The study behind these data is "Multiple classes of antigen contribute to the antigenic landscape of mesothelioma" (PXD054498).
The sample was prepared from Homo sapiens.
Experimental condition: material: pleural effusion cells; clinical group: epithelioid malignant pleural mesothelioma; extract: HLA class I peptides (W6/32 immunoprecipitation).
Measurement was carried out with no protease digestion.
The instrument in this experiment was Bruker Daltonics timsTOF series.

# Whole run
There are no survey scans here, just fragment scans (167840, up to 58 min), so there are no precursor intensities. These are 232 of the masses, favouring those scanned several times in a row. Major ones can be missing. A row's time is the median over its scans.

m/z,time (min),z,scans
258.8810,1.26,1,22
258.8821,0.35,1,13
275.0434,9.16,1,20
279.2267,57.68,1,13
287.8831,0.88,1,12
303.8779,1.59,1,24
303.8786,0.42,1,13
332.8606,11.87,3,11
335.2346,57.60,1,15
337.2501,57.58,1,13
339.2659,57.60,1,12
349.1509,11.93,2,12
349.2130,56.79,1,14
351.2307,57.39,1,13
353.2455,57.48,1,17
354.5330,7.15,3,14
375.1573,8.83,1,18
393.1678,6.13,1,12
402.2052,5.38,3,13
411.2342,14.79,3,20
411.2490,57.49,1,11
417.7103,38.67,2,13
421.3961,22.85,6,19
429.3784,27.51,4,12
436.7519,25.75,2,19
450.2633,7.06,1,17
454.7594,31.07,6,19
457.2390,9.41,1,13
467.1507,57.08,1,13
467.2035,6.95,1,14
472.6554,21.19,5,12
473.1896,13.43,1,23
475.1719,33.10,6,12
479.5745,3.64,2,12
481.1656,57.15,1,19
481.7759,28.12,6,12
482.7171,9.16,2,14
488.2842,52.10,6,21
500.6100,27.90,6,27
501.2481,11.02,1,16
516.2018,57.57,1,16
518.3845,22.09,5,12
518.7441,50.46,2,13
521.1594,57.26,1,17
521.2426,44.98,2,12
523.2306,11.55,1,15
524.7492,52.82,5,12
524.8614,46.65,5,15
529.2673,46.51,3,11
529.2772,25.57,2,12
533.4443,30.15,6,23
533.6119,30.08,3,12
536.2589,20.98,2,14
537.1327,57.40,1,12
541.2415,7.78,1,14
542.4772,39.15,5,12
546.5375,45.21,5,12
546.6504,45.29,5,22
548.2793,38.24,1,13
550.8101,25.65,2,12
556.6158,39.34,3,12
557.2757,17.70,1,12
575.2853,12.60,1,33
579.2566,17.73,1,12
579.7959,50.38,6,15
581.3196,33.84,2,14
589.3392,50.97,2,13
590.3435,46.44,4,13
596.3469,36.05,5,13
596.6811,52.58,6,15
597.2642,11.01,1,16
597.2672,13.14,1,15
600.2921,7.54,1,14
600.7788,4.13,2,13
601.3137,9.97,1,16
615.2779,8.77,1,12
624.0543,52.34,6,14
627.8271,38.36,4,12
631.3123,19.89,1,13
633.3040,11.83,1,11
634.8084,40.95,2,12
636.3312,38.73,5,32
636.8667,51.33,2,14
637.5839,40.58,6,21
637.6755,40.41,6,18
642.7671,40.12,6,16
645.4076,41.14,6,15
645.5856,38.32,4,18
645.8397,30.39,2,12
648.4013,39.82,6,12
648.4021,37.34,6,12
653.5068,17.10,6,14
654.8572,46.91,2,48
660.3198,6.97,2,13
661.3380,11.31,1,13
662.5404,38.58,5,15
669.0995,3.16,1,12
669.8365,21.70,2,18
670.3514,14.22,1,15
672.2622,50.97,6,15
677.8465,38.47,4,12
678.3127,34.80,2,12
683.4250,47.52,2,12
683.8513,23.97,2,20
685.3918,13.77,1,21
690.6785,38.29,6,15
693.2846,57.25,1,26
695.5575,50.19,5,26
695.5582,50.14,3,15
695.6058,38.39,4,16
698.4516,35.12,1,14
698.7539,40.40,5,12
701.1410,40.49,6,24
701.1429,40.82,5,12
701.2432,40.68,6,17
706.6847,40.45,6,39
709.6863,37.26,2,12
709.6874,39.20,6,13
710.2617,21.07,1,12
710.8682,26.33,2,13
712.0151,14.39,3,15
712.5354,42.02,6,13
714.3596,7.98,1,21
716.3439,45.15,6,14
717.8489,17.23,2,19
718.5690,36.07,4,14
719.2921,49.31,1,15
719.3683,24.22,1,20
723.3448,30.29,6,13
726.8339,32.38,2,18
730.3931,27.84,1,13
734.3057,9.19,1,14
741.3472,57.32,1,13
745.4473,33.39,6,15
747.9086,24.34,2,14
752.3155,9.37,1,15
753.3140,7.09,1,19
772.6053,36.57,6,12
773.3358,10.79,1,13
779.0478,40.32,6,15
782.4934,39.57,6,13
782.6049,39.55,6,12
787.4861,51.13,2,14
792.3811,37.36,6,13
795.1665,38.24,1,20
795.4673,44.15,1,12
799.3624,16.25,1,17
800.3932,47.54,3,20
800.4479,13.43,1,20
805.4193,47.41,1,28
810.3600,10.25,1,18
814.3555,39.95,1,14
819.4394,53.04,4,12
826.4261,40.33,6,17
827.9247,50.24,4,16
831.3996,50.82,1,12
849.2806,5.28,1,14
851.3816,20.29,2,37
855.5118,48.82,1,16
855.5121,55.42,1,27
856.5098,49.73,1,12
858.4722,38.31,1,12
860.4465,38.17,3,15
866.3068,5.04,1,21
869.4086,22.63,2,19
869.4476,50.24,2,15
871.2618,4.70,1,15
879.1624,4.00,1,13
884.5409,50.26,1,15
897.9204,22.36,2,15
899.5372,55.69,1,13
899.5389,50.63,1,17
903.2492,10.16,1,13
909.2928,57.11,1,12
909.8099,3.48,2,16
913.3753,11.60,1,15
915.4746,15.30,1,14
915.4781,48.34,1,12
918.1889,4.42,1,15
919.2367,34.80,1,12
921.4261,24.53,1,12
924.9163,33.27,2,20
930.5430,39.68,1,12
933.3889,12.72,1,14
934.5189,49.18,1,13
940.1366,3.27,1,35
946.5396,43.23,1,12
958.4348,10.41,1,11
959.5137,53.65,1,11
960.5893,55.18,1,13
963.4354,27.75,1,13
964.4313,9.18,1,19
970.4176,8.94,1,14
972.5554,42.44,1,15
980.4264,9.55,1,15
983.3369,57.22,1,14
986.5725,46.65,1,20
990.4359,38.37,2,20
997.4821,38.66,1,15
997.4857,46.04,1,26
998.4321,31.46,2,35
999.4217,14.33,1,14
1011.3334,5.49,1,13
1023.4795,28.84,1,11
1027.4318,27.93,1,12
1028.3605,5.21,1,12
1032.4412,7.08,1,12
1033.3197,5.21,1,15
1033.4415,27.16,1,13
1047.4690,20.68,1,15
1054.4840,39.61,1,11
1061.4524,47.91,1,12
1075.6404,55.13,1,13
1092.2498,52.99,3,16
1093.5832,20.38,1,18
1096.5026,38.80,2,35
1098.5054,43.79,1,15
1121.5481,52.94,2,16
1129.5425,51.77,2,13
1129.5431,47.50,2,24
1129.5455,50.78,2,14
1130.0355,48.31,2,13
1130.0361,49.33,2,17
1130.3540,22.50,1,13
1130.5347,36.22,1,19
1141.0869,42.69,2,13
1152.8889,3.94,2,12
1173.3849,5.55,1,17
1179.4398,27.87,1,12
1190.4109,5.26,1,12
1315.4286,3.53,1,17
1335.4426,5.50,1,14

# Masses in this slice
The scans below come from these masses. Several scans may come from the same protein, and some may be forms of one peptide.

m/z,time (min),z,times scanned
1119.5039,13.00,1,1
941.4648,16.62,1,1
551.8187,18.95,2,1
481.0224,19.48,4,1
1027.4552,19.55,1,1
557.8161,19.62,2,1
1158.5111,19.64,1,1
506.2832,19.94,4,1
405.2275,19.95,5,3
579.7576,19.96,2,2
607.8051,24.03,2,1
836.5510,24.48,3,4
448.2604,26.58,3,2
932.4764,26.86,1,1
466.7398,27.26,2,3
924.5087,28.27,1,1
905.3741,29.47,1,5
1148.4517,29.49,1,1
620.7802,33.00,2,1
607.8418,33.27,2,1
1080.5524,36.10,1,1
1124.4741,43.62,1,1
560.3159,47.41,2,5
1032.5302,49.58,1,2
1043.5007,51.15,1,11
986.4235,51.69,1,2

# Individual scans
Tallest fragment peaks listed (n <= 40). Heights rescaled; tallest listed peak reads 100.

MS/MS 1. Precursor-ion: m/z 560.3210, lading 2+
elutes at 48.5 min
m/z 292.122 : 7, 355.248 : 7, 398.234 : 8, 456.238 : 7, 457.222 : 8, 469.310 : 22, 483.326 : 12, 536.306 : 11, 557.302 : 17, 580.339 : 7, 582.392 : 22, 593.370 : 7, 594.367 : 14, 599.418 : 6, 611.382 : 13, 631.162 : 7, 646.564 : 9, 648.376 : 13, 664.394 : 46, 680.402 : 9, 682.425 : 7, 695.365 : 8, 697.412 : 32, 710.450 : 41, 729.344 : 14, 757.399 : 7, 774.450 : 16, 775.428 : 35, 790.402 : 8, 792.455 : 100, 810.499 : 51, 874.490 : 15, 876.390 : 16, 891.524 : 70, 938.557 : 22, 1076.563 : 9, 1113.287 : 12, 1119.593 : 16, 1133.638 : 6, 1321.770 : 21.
Top candidate: DIVQKLLQY (confidence 99%)
Source protein: Scaffold protein ILK (ILK, Q13418)
Fragment matches: 292.122 [y2-H2O], 456.238 [b4], 469.310 [internal IVQK], 483.326 [internal QKLL], 536.306 [y4], 664.394 [y5], 680.402 [b6-NH3], 697.412 [b6], 775.428 [y6-NH3], 792.455 [y6], 810.499 [b7], 874.490 [y7-NH3], 891.524 [y7], 938.557 [b8]

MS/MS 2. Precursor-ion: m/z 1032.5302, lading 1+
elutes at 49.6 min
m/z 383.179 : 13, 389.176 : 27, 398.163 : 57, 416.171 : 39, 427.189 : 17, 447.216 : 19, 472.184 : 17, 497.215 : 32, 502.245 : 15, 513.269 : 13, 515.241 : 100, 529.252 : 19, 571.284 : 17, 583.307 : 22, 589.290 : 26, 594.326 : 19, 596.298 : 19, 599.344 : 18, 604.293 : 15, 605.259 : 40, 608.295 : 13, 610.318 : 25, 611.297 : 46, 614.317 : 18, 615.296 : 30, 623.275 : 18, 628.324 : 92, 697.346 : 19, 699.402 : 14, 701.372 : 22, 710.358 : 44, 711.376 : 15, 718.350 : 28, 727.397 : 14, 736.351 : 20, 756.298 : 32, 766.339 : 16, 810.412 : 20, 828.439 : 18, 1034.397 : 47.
Top candidate: DNSVVIVTW (confidence 99%)
Source protein: Guanine nucleotide exchange factor subunit RIC1 (RIC1, Q4ADV7)
Fragment matches: 398.163 [b4-H2O], 416.171 [b4], 515.241 [b5], 599.344 [y5-H2O], 610.318 [b6-H2O], 611.297 [b6-NH3], 628.324 [b6], 699.402 [a7], 710.358 [b7-NH3], 727.397 [b7], 828.439 [b8]

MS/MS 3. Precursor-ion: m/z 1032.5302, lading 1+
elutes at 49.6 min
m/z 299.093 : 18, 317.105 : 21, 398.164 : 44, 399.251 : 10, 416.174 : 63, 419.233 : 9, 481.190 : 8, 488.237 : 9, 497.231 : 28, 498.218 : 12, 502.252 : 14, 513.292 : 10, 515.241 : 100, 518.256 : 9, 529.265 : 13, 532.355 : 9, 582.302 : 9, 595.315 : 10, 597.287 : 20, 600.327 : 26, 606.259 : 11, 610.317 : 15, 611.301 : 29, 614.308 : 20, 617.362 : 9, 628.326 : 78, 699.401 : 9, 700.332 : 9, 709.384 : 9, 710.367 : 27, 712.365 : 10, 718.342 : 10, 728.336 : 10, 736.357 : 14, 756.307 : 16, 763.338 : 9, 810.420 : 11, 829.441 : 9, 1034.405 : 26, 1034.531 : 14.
Same precursor as scan 2 and at about the same time. Recurring here: that scan's b4, b5 and b6.
Top candidate: DNSVVIVTW (confidence 99%)
Source protein: Guanine nucleotide exchange factor subunit RIC1 (RIC1, Q4ADV7)
Fragment matches: 317.105 [b3], 398.164 [b4-H2O], 399.251 [internal SVVI], 416.174 [b4], 497.231 [b5-H2O], 498.218 [b5-NH3], 515.241 [b5], 600.327 [a6], 610.317 [b6-H2O], 611.301 [b6-NH3], 617.362 [y5], 628.326 [b6], 709.384 [b7-H2O], 710.367 [b7-NH3], 810.420 [b8-H2O]

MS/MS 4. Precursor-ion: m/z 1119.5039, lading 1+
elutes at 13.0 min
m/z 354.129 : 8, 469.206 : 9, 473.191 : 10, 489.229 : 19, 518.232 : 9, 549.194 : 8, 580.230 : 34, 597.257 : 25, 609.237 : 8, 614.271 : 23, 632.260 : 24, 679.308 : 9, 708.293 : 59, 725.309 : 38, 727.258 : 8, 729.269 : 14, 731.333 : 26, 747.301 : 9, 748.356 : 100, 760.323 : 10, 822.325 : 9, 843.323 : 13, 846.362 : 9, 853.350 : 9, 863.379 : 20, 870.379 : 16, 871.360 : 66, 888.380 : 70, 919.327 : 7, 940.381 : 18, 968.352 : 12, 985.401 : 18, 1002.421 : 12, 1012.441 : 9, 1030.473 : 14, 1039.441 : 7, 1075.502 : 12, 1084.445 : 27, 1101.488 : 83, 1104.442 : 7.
Top candidate: QQDPQQYNV (confidence 99%)
Source protein: Aryl hydrocarbon receptor (AHR, P35869)
Fragment matches: 469.206 [b4], 580.230 [b5-NH3], 597.257 [b5], 708.293 [b6-NH3], 725.309 [b6], 731.333 [y6-NH3], 748.356 [y6], 846.362 [y7-NH3], 863.379 [y7], 870.379 [b7-H2O], 871.360 [b7-NH3], 888.380 [b7], 985.401 [b8-NH3], 1002.421 [b8], 1101.488 [precursor-H2O]

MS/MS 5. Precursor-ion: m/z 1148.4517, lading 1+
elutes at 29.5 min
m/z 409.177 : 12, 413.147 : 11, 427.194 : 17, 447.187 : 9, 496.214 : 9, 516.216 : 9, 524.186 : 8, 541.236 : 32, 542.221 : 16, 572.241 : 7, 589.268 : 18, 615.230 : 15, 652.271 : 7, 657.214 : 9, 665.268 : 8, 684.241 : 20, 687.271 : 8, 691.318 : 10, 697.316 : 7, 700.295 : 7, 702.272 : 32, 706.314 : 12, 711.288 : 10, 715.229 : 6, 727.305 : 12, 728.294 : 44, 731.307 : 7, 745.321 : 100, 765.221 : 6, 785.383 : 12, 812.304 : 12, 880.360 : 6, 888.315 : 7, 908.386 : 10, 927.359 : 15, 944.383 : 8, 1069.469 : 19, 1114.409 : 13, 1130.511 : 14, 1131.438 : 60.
Top candidate: (pyro)-QEYPNSQNW (confidence 99%)
Source protein: Microtubule-associated protein 4 (MAP4, P27816)
Fragment matches: 427.194 [internal PNSQ], 447.187 [y3], 516.216 [y4-H2O], 541.236 [internal PNSQN], 615.230 [b5], 684.241 [b6-H2O], 702.272 [b6], 727.305 [y6-H2O], 728.294 [y6-NH3], 745.321 [y6], 812.304 [b7-H2O], 908.386 [y7], 927.359 [b8-NH3], 944.383 [b8], 1131.438 [precursor-NH3]

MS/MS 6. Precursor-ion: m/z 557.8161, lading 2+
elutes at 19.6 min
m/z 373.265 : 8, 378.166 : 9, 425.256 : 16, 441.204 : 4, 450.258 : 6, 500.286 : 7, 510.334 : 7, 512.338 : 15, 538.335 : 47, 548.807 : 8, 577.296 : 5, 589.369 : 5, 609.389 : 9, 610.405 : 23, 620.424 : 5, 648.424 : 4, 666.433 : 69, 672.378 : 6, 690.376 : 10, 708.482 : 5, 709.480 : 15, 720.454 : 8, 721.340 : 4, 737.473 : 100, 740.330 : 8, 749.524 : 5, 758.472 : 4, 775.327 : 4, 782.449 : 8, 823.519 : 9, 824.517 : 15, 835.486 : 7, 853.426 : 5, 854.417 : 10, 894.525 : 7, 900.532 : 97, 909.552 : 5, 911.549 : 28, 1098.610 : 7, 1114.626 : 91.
Top candidate: DVYAKLLHR (confidence 99%)
Source protein: F-box only protein 31 (FBXO31, Q5XUX0)
Fragment matches: 378.166 [b3], 425.256 [y3], 538.335 [y4], 548.807 [precursor-H2O²⁺], 577.296 [b5], 666.433 [y5], 672.378 [b6-H2O], 690.376 [b6], 720.454 [y6-NH3], 737.473 [y6], 900.532 [y7], 1114.626 [precursor]

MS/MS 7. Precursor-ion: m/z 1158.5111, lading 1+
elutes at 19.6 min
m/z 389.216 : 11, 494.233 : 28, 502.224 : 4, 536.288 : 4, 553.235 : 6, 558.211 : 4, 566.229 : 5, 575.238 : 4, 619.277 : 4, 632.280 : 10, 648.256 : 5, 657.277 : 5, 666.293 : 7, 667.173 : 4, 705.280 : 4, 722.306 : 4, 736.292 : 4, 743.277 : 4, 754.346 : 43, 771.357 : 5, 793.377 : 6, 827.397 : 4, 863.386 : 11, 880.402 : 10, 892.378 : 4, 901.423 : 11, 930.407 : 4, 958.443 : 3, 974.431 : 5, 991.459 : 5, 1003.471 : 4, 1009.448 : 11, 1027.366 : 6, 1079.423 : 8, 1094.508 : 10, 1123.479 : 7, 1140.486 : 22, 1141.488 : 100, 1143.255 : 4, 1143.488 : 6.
Top candidate: QEFPYKSEM (confidence 99%)
Source protein: Aryl hydrocarbon receptor (AHR, P35869)
Fragment matches: 389.216 [internal PYK], 494.233 [y4], 502.224 [b4], 536.288 [internal FPYK], 648.256 [b5-NH3], 657.277 [y5], 754.346 [y6], 793.377 [b6], 863.386 [b7-NH3], 880.402 [b7], 901.423 [y7], 991.459 [b8-H2O], 1009.448 [b8], 1140.486 [precursor-H2O], 1141.488 [precursor-NH3]

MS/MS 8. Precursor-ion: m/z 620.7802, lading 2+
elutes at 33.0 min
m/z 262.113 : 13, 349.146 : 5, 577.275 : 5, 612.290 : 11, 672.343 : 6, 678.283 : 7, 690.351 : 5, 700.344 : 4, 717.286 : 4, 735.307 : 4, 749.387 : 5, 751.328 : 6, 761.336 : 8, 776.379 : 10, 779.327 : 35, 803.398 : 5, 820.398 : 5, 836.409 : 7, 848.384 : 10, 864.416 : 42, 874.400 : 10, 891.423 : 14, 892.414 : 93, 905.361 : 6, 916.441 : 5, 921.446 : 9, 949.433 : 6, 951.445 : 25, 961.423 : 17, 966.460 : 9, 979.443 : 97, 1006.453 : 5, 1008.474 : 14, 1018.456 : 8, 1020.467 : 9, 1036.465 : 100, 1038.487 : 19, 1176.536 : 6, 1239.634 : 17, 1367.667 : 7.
Top candidate: DSFDRGTLSGW (confidence 99%)
Source protein: Calnexin (CANX, P27824)
Fragment matches: 262.113 [y2], 349.146 [y3], 678.283 [b6], 751.328 [a7], 761.336 [b7-H2O], 776.379 [y7], 779.327 [b7], 864.416 [a8], 874.400 [b8-H2O], 891.423 [y8], 892.414 [b8], 951.445 [a9], 961.423 [b9-H2O], 979.443 [b9], 1008.474 [a10], 1018.456 [b10-H2O], 1020.467 [y9-H2O], 1036.465 [b10], 1038.487 [y9]

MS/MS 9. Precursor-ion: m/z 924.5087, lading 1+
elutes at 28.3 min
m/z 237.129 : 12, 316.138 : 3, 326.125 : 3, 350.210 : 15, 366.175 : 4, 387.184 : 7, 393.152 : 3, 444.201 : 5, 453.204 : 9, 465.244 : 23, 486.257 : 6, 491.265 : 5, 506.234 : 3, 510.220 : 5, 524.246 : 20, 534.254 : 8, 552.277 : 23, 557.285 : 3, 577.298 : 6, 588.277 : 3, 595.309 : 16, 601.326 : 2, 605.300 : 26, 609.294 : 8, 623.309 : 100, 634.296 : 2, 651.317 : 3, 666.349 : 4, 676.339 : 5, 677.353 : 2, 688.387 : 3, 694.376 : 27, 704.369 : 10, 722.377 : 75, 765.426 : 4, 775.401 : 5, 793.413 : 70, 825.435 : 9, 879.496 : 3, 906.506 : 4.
Top candidate: VHLDSAVAL (confidence 99%)
Source protein: CLK4-associating serine/arginine rich protein (CLASRP, Q8N2M8)
Fragment matches: 237.129 [b2], 350.210 [b3], 366.175 [internal HLD], 387.184 [internal LDSA], 453.204 [internal HLDS], 465.244 [b4], 534.254 [b5-H2O], 552.277 [b5], 557.285 [y6-H2O], 595.309 [a6], 605.300 [b6-H2O], 623.309 [b6], 688.387 [y7], 694.376 [a7], 704.369 [b7-H2O], 722.377 [b7], 765.426 [a8], 775.401 [b8-H2O], 793.413 [b8], 825.435 [y8], 906.506 [precursor-H2O]

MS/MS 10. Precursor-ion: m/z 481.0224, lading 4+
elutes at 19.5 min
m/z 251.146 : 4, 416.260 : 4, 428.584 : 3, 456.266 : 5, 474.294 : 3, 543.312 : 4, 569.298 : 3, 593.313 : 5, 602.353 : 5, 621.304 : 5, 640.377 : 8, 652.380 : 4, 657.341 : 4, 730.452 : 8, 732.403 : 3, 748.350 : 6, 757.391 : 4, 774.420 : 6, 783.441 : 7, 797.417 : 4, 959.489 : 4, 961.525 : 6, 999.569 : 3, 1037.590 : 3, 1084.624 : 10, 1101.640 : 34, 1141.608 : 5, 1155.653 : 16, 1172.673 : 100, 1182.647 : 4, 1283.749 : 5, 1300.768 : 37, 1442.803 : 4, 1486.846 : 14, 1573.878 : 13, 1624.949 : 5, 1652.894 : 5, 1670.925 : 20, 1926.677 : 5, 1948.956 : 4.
Top candidate: HLPSWKAGTGRKSVAGLR (confidence 99%)
Source protein: Zinc finger protein 22 (ZNF22, P17026)
Fragment matches: 251.146 [b2], 416.260 [y4], 593.313 [a5], 602.353 [y6], 621.304 [b5], 730.452 [y7], 1084.624 [y11-NH3], 1101.640 [y11], 1155.653 [y12-NH3], 1172.673 [y12], 1283.749 [y13-NH3], 1300.768 [y13], 1486.846 [y14], 1573.878 [y15], 1670.925 [y16]

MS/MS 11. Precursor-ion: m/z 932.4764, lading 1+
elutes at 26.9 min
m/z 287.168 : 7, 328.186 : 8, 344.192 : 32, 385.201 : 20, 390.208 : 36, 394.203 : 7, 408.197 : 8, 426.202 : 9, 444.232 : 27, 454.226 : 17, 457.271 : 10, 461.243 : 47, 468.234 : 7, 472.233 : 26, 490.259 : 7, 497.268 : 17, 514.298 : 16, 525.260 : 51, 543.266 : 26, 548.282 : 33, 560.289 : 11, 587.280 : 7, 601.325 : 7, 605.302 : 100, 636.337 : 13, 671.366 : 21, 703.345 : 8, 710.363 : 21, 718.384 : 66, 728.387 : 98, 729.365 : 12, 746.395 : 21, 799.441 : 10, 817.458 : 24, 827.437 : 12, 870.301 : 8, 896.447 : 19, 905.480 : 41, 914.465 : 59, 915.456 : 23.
Top candidate: DVLGSAKGW (confidence 99%)
Source protein: Phosphoribosylformylglycinamidine synthase (PFAS, O15067)
Fragment matches: 287.168 [internal SAK], 328.186 [b3], 344.192 [internal GSAK], 385.201 [b4], 390.208 [y3], 444.232 [y4-NH3], 454.226 [b5-H2O], 461.243 [y4], 472.233 [b5], 525.260 [b6-H2O], 543.266 [b6], 548.282 [y5], 587.280 [y6-H2O], 605.302 [y6], 671.366 [b7], 710.363 [b8-H2O], 718.384 [y7], 728.387 [b8], 799.441 [y8-H2O], 817.458 [y8], 914.465 [precursor-H2O], 915.456 [precursor-NH3]

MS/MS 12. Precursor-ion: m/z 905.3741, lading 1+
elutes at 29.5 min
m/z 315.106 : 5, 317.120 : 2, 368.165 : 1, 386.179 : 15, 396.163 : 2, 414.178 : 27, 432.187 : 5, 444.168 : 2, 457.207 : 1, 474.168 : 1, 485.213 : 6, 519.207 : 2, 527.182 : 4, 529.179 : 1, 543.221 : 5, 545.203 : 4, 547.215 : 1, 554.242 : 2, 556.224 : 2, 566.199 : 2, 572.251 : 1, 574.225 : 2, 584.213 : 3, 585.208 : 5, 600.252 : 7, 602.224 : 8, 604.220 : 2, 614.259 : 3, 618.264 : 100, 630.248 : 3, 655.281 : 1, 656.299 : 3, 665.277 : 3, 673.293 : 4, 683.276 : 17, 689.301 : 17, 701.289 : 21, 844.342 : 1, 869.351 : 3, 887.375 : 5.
Top candidate: ESAPGCGVW (confidence 99%)
Source protein: Calnexin (CANX, P27824)
Fragment matches: 315.106 [internal PGCG], 414.178 [internal PGCGV], 527.182 [b6-H2O], 545.203 [b6], 574.225 [a7], 584.213 [b7-H2O], 602.224 [b7], 618.264 [y6], 673.293 [a8], 683.276 [b8-H2O], 689.301 [y7], 701.289 [b8], 887.375 [precursor-H2O]

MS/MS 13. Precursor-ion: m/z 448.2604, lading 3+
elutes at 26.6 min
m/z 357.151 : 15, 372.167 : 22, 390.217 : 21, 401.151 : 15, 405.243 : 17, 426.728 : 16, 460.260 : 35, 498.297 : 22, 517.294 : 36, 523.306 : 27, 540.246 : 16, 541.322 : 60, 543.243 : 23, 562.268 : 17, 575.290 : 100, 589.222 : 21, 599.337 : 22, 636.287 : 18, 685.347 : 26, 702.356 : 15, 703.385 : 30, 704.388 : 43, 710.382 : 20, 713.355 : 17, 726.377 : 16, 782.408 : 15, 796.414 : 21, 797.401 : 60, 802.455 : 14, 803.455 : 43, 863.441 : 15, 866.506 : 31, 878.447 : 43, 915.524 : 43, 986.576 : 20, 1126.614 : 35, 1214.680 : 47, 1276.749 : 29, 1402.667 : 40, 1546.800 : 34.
Top candidate: KEVALVKDVRW (confidence 99%)
Source protein: Microtubule-associated protein 4 (MAP4, P27816)
Fragment matches: 460.260 [y3], 523.306 [b5-H2O], 541.322 [b5], 575.290 [y4], 599.337 [y10-NH3²⁺], 703.385 [y5], 802.455 [y6], 866.506 [b8-NH3], 915.524 [y7], 986.576 [y8], 1214.680 [y10]

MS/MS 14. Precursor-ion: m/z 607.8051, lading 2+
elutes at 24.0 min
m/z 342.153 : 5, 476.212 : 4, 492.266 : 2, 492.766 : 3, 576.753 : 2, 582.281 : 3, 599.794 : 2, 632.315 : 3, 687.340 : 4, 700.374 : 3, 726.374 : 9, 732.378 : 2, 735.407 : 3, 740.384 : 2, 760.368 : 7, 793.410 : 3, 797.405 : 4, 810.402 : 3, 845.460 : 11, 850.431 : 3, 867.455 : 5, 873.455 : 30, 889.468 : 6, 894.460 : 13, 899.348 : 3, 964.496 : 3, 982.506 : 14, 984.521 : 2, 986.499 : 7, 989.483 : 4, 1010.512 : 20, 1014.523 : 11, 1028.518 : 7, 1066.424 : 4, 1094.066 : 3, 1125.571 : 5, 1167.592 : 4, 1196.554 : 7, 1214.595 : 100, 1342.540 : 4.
Top candidate: AEFQRQLHW (confidence 99%)
Source protein: Aryl hydrocarbon receptor (AHR, P35869)
Fragment matches: 342.153 [y2], 476.212 [b4], 632.315 [b5], 732.378 [a6], 760.368 [b6], 845.460 [a7], 850.431 [y6-NH3], 867.455 [y6], 873.455 [b7], 982.506 [a8], 1010.512 [b8], 1014.523 [y7], 1214.595 [precursor]

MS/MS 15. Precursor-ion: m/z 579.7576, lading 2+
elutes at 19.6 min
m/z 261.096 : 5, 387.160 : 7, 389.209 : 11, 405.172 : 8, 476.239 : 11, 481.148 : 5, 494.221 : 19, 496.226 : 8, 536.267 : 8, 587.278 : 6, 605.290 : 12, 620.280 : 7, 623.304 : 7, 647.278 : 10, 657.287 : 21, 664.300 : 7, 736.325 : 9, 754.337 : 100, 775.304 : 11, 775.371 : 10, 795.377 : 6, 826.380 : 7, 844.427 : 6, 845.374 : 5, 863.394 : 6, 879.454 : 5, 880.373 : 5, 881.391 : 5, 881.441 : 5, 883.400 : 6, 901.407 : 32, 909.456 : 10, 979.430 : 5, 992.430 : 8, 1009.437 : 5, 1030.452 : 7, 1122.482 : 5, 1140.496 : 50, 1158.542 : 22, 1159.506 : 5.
Same neutral mass as scan 7, in a different charge state and at about the same time. Shared peaks include that scan's b8, y4, y5, y6 and y7.
Top candidate: QEFPYKSEM (confidence 99%)
Source protein: Aryl hydrocarbon receptor (AHR, P35869)
Fragment matches: 387.160 [b3-H2O], 389.209 [internal PYK], 405.172 [b3], 476.239 [internal PYKS], 494.221 [y4], 496.226 [b8-H2O²⁺], 605.290 [internal PYKSE], 647.278 [b5-H2O], 657.287 [y5], 736.325 [y6-H2O], 754.337 [y6], 775.371 [b6-H2O], 863.394 [b7-NH3], 883.400 [y7-H2O], 901.407 [y7], 992.430 [b8-NH3], 1009.437 [b8], 1030.452 [y8]

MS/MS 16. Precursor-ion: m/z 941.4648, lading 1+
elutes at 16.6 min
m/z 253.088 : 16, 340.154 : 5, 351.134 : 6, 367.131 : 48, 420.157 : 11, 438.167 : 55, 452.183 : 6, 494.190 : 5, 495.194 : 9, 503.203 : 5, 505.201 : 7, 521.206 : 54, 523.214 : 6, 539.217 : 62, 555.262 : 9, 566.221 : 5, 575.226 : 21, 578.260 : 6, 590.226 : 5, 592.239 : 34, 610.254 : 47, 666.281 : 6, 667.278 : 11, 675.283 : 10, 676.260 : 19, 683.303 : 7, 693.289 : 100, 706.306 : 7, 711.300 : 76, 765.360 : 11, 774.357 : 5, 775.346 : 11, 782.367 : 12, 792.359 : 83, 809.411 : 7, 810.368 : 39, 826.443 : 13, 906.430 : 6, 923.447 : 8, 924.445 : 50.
Top candidate: DHNATATVL (confidence 99%)
Source protein: Signal transducer and activator of transcription 5A (STAT5A, P42229)
Fragment matches: 253.088 [b2], 367.131 [b3], 420.157 [b4-H2O], 438.167 [b4], 521.206 [b5-H2O], 539.217 [b5], 592.239 [b6-H2O], 610.254 [b6], 683.303 [a7], 693.289 [b7-H2O], 711.300 [b7], 782.367 [a8], 792.359 [b8-H2O], 809.411 [y8-NH3], 810.368 [b8], 826.443 [y8], 923.447 [precursor-H2O], 924.445 [precursor-NH3]

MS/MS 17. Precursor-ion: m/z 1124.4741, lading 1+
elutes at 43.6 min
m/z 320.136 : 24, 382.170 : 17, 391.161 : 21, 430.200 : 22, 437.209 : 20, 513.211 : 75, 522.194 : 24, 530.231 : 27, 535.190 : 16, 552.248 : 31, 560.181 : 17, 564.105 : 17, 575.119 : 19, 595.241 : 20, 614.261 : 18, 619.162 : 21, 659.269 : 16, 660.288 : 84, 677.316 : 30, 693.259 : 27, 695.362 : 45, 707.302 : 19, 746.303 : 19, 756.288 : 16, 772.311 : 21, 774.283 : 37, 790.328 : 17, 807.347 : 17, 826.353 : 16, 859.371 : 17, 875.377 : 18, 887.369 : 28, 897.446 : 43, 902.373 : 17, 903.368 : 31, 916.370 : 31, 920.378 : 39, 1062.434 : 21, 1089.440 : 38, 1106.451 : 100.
Top candidate: QVNGMFENW (confidence 90%)
Source protein: Aryl hydrocarbon receptor (AHR, P35869)
Fragment matches: 382.170 [b4-NH3], 391.161 [internal FEN], 513.211 [b5-NH3], 522.194 [internal MFEN], 530.231 [b5], 595.241 [y4], 660.288 [b6-NH3], 677.316 [b6], 902.373 [b8-H2O], 903.368 [b8-NH3], 920.378 [b8], 1106.451 [precursor-H2O]

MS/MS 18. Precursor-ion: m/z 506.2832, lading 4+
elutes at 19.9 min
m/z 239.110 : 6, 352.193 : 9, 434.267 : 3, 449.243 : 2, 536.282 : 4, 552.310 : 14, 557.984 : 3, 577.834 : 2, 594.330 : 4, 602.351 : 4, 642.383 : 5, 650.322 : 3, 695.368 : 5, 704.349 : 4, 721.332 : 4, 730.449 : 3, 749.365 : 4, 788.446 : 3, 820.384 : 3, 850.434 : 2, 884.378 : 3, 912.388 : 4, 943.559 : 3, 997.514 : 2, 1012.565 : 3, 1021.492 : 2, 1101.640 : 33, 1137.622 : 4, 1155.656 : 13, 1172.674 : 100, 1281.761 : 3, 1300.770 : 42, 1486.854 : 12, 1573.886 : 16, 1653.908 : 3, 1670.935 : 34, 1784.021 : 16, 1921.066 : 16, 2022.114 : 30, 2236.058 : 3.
Relative to scan 10, this peptide measures about 101.04 Da heavier. The peaks in common include that scan's y6, y7, y11, y12, y13, y14, y15 and y16. Shifted by that mass: scan 10's b2 to 352.193 (b3 here).
Top candidate: THLPSWKAGTGRKSVAGLR (confidence 99%)
Source protein: Zinc finger protein 22 (ZNF22, P17026)
Fragment matches: 239.110 [b2], 352.193 [b3], 434.267 [y13³⁺], 449.243 [b4], 536.282 [b5], 577.834 [y12-H2O²⁺], 602.351 [y6], 642.383 [y13-NH3²⁺], 704.349 [b6-H2O], 730.449 [y7], 850.434 [b7], 943.559 [y9], 1101.640 [y11], 1155.656 [y12-NH3], 1172.674 [y12], 1300.770 [y13], 1486.854 [y14], 1573.886 [y15], 1653.908 [y16-NH3], 1670.935 [y16], 1784.021 [y17], 1921.066 [y18], 2022.114 [precursor]

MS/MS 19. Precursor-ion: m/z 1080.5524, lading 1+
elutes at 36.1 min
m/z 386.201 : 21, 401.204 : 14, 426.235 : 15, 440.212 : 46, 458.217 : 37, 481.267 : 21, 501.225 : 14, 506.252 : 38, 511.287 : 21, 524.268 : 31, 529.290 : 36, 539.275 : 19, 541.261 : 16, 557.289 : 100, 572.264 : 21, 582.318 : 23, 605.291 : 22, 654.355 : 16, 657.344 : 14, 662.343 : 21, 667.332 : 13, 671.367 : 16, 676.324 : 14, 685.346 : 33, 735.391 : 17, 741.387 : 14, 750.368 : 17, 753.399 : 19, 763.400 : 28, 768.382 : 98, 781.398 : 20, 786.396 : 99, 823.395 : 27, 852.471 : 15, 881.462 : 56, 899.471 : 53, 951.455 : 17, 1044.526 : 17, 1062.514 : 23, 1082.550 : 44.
Top candidate: DIATGVQTLY (confidence 99%)
Source protein: Antiviral innate immune response receptor RIG-I (RIGI, O95786)
Fragment matches: 386.201 [internal TGVQ], 401.204 [b4], 440.212 [b5-H2O], 458.217 [b5], 506.252 [y4-H2O], 524.268 [y4], 529.290 [a6], 539.275 [b6-H2O], 557.289 [b6], 657.344 [a7], 662.343 [y6-H2O], 667.332 [b7-H2O], 685.346 [b7], 763.400 [y7-H2O], 768.382 [b8-H2O], 781.398 [y7], 786.396 [b8], 852.471 [y8], 881.462 [b9-H2O], 899.471 [b9], 1062.514 [precursor-H2O]

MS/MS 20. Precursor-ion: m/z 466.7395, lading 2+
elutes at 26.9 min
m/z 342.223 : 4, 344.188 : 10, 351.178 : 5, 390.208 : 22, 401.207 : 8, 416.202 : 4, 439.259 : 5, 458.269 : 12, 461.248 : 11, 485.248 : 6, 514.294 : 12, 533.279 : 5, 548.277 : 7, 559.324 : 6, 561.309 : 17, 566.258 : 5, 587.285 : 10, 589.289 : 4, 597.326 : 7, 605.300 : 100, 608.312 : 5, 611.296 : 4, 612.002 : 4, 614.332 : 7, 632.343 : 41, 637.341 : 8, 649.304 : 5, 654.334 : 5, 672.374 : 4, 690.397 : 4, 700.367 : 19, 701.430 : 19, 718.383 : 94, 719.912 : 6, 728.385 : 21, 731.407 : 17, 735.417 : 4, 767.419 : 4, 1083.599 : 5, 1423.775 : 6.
Same neutral mass as scan 11, at another charge and at about the same time. Recurring here: that scan's b8, y3, y4, y5, y6 and y7.
Top candidate: DVLGSAKGW (confidence 99%)
Source protein: Phosphoribosylformylglycinamidine synthase (PFAS, O15067)
Fragment matches: 344.188 [internal GSAK], 351.178 [y7-NH3²⁺], 390.208 [y3], 461.248 [y4], 548.277 [y5], 587.285 [y6-H2O], 605.300 [y6], 654.334 [b7-NH3], 700.367 [y7-H2O], 718.383 [y7], 728.385 [b8]

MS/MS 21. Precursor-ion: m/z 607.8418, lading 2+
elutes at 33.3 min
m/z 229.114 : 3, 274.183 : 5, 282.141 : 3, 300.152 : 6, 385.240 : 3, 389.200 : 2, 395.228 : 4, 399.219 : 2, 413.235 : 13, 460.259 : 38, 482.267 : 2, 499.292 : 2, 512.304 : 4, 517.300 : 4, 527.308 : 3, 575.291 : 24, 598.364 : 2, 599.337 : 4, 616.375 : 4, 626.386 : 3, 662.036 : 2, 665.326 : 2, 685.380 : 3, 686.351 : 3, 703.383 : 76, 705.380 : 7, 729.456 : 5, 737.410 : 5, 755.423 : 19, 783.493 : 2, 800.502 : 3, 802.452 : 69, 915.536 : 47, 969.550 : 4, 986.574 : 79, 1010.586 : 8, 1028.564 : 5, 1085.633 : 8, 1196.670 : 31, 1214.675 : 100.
Compared with scan 13, this peptide measures about 128.09 Da lighter. The peaks in common include that scan's y3, y4, y5, y6, y7 and y8. Moved by the same mass: scan 13's b5 to 413.235 (b4 here).
Top candidate: EVALVKDVRW (confidence 99%)
Source protein: Microtubule-associated protein 4 (MAP4, P27816)
Fragment matches: 229.114 [b2], 282.141 [b3-H2O], 300.152 [b3], 385.240 [a4], 395.228 [b4-H2O], 413.235 [b4], 460.259 [y3], 499.292 [internal KDVR], 512.304 [b5], 575.291 [y4], 599.337 [precursor-NH3²⁺], 685.380 [y5-H2O], 686.351 [y5-NH3], 703.383 [y5], 737.410 [b7-H2O], 755.423 [b7], 802.452 [y6], 915.536 [y7], 969.550 [y8-NH3], 986.574 [y8], 1010.586 [b9], 1085.633 [y9], 1214.675 [precursor]

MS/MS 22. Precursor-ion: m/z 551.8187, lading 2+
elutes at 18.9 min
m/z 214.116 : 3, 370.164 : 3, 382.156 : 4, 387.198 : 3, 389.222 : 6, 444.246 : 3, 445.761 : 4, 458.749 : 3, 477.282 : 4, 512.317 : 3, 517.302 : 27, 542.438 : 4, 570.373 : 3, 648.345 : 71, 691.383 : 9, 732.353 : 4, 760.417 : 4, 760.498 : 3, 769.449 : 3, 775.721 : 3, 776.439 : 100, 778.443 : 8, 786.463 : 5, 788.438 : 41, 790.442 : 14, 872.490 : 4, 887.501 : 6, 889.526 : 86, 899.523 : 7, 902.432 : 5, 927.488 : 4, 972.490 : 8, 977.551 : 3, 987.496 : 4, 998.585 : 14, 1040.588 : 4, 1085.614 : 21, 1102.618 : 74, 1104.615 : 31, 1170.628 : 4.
Top candidate: NVIKMIQTR (confidence 99%)
Source protein: Antiviral innate immune response receptor RIG-I (RIGI, O95786)
Fragment matches: 214.116 [b2], 387.198 [y3-NH3], 517.302 [y4], 648.345 [y5], 776.439 [y6], 872.490 [y7-NH3], 889.526 [y7], 1102.618 [precursor]

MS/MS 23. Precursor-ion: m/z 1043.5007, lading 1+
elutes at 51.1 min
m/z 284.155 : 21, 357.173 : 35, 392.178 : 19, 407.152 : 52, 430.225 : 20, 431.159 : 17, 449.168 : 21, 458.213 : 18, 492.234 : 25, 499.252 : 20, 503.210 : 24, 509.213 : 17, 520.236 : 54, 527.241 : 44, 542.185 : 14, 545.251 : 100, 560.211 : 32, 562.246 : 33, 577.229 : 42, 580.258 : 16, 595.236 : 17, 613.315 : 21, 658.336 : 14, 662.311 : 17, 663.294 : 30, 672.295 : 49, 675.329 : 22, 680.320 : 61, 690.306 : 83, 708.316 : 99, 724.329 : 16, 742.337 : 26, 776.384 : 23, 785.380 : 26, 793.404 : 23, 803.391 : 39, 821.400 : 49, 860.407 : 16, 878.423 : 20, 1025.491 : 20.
Top candidate: STIQDYLGF (confidence 99%)
Source protein: Aryl hydrocarbon receptor (AHR, P35869)
Fragment matches: 357.173 [internal IQD], 392.178 [internal DYL], 407.152 [internal QDY], 430.225 [b4], 499.252 [y4], 520.236 [internal IQDY], 527.241 [b5-H2O], 545.251 [b5], 680.320 [a6], 690.306 [b6-H2O], 708.316 [b6], 724.329 [y6-H2O], 742.337 [y6], 793.404 [a7], 803.391 [b7-H2O], 821.400 [b7], 860.407 [b8-H2O], 878.423 [b8], 1025.491 [precursor-H2O]

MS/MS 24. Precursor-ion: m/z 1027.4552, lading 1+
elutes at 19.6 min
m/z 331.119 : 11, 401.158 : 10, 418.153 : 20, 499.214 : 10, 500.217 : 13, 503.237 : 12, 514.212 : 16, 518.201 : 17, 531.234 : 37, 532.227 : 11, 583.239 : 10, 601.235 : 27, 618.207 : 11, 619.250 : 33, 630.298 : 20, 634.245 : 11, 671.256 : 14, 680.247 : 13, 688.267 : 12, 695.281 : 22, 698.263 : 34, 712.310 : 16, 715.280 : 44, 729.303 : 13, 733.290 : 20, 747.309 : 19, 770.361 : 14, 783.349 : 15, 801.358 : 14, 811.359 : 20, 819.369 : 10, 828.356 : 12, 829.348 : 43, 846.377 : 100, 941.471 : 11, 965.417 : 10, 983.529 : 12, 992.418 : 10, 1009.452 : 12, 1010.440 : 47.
Top candidate: SEVSDTNLY (confidence 99%)
Source protein: Antiviral innate immune response receptor RIG-I (RIGI, O95786)
Fragment matches: 331.119 [internal DTN], 418.153 [internal SDTN], 518.201 [b5], 601.235 [b6-H2O], 619.250 [b6], 695.281 [y6-NH3], 712.310 [y6], 715.280 [b7-H2O], 733.290 [b7], 811.359 [y7], 828.356 [b8-H2O], 829.348 [b8-NH3], 846.377 [b8], 1009.452 [precursor-H2O], 1010.440 [precursor-NH3]

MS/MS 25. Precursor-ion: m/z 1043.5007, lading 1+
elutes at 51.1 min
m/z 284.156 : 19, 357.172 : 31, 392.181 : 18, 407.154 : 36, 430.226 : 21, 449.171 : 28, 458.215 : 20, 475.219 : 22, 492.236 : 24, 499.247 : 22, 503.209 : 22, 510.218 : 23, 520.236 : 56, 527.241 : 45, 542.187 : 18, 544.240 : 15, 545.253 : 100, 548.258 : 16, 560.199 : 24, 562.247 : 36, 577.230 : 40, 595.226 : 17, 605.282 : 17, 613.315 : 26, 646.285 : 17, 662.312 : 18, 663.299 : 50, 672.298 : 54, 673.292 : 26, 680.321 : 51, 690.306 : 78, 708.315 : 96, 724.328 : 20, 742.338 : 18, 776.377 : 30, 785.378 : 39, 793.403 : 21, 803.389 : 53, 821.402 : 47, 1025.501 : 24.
Same precursor as scan 23 and at about the same time. Shared peaks include that scan's b4, b5, b6, b7, y4 and y6.
Top candidate: STIQDYLGF (confidence 99%)
Source protein: Aryl hydrocarbon receptor (AHR, P35869)
Fragment matches: 357.172 [internal IQD], 392.181 [internal DYL], 407.154 [internal QDY], 430.226 [b4], 458.215 [internal TIQD], 499.247 [y4], 520.236 [internal IQDY], 527.241 [b5-H2O], 545.253 [b5], 680.321 [a6], 690.306 [b6-H2O], 708.315 [b6], 724.328 [y6-H2O], 742.338 [y6], 793.403 [a7], 803.389 [b7-H2O], 821.402 [b7], 1025.501 [precursor-H2O]

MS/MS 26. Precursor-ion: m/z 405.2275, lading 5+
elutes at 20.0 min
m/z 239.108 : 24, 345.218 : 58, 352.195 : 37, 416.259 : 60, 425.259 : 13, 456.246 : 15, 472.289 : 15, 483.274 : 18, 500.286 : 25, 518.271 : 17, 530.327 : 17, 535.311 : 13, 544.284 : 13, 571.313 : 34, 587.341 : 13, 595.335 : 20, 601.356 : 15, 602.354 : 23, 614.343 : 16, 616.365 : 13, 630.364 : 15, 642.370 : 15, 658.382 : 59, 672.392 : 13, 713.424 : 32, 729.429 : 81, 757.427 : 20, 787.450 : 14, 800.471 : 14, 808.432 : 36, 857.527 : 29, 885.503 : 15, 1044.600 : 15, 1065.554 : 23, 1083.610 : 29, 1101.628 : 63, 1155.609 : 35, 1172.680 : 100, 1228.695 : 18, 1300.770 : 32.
The same neutral mass as scan 18, in a different charge state and at about the same time. The peaks in common include that scan's b2, b3, y6, y11, y12 and y13.
Top candidate: THLPSWKAGTGRKSVAGLR (confidence 99%)
Source protein: Zinc finger protein 22 (ZNF22, P17026)
Fragment matches: 239.108 [b2], 345.218 [y3], 352.195 [b3], 416.259 [y4], 472.289 [y9²⁺], 518.271 [b5-H2O], 595.335 [y17³⁺], 602.354 [y6], 642.370 [y13-NH3²⁺], 713.424 [y7-NH3], 787.450 [y15²⁺], 1044.600 [y10], 1083.610 [y11-H2O], 1101.628 [y11], 1155.609 [y12-NH3], 1172.680 [y12], 1300.770 [y13]

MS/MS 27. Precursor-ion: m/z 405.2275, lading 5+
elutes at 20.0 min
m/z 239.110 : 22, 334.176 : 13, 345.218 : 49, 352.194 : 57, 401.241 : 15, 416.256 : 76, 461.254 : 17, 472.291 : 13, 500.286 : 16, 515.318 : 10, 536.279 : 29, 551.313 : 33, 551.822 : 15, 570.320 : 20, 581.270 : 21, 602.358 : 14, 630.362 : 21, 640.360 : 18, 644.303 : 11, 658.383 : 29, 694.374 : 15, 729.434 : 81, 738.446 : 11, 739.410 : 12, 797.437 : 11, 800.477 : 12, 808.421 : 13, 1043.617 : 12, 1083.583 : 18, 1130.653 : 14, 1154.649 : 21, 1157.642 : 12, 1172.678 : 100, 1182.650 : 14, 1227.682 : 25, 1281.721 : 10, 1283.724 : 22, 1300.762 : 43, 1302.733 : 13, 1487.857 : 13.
The same precursor as scan 26 and at about the same time. Recurring here: that scan's b2, b3, y3, y4, y6, y9²⁺, y12 and y13.
Top candidate: THLPSWKAGTGRKSVAGLR (confidence 99%)
Source protein: Zinc finger protein 22 (ZNF22, P17026)
Fragment matches: 239.110 [b2], 334.176 [b3-H2O], 345.218 [y3], 352.194 [b3], 416.256 [y4], 461.254 [b8²⁺], 472.291 [y9²⁺], 515.318 [y5], 536.279 [b5], 551.313 [y11²⁺], 551.822 [y11²⁺ iso1], 602.358 [y6], 1154.649 [y12-H2O], 1172.678 [y12], 1283.724 [y13-NH3], 1300.762 [y13]

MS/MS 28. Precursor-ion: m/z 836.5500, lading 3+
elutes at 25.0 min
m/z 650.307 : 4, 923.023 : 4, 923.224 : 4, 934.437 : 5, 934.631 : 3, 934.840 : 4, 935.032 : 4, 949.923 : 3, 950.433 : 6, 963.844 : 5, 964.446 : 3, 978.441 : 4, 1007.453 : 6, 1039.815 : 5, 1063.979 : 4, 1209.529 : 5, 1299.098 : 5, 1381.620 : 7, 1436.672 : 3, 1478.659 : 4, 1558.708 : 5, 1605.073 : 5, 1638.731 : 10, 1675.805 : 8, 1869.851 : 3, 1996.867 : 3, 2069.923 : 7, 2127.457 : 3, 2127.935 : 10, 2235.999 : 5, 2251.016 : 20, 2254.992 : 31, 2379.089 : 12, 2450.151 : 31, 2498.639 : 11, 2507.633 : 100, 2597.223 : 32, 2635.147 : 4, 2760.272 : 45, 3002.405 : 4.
Top candidate: no confident match

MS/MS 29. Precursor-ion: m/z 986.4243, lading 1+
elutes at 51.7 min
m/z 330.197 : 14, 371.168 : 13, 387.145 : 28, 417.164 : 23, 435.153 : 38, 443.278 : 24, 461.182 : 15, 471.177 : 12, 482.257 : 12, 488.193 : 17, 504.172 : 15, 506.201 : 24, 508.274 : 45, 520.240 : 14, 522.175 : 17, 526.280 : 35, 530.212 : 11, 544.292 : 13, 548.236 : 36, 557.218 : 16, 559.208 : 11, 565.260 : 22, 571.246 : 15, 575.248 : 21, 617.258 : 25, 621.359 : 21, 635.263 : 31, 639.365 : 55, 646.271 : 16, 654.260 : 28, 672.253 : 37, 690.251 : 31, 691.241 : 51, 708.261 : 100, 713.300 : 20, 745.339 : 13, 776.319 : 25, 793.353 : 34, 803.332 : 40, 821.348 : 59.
Top candidate: WSMTSDIF (confidence 99%)
Source protein: Calnexin (CANX, P27824)
Fragment matches: 435.153 [internal MTSD], 488.193 [b4-H2O], 506.201 [b4], 575.248 [b5-H2O], 690.251 [b6-H2O], 708.261 [b6], 713.300 [y6], 793.353 [a7], 803.332 [b7-H2O], 821.348 [b7]

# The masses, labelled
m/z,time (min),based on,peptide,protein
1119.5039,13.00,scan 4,QQDPQQYNV,AHR
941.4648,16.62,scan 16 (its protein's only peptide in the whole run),DHNATATVL,STAT5A (rests on one peptide)
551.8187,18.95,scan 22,NVIKMIQTR,RIGI
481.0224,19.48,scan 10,HLPSWKAGTGRKSVAGLR,ZNF22
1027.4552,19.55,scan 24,SEVSDTNLY,RIGI
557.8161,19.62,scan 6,DVYAKLLHR,FBXO31
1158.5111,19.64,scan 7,QEFPYKSEM,AHR
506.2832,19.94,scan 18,THLPSWKAGTGRKSVAGLR,ZNF22
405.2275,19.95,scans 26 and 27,THLPSWKAGTGRKSVAGLR,ZNF22
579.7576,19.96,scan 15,QEFPYKSEM,AHR
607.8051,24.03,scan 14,AEFQRQLHW,AHR
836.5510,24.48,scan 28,no label,-
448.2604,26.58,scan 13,KEVALVKDVRW,MAP4
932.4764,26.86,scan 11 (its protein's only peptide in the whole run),DVLGSAKGW,PFAS (rests on one peptide)
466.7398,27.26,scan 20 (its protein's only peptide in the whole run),DVLGSAKGW,PFAS (rests on one peptide)
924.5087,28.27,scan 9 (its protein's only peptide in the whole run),VHLDSAVAL,CLASRP (rests on one peptide)
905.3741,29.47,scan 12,ESAPGCGVW,CANX
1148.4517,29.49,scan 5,(pyro)-QEYPNSQNW,MAP4
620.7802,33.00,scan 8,DSFDRGTLSGW,CANX
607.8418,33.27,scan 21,EVALVKDVRW,MAP4
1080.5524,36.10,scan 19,DIATGVQTLY,RIGI
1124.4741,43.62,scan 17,QVNGMFENW,AHR
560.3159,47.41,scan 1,DIVQKLLQY,ILK
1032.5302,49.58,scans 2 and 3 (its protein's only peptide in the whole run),DNSVVIVTW,RIC1 (rests on one peptide)
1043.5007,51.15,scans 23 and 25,STIQDYLGF,AHR
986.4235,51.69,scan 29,WSMTSDIF,CANX

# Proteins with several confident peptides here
- Scans 4, 7, 14, 15, 17, 23 and 25: 5 peptides of Aryl hydrocarbon receptor (AHR, P35869). These scans cover residues 140-148, 168-176, 646-654, 666-674 and 683-691 of its 848 residues.
- Scans 5, 13 and 21: 3 peptides of Microtubule-associated protein 4 (MAP4, P27816). These scans cover residues 111-119 and 312-322 of its 1152 residues.
- Scans 8, 12 and 29: 3 peptides of Calnexin (CANX, P27824). These scans cover residues 73-83, 361-369 and 427-434 of its 592 residues.
- Scans 10, 18, 26 and 27: 2 peptides of Zinc finger protein 22 (ZNF22, P17026). These scans cover residues 206-224 of its 224 residues.
- Scans 19, 22 and 24: 3 peptides of Antiviral innate immune response receptor RIG-I (RIGI, O95786). These scans cover residues 230-238, 720-728 and 896-905 of its 925 residues.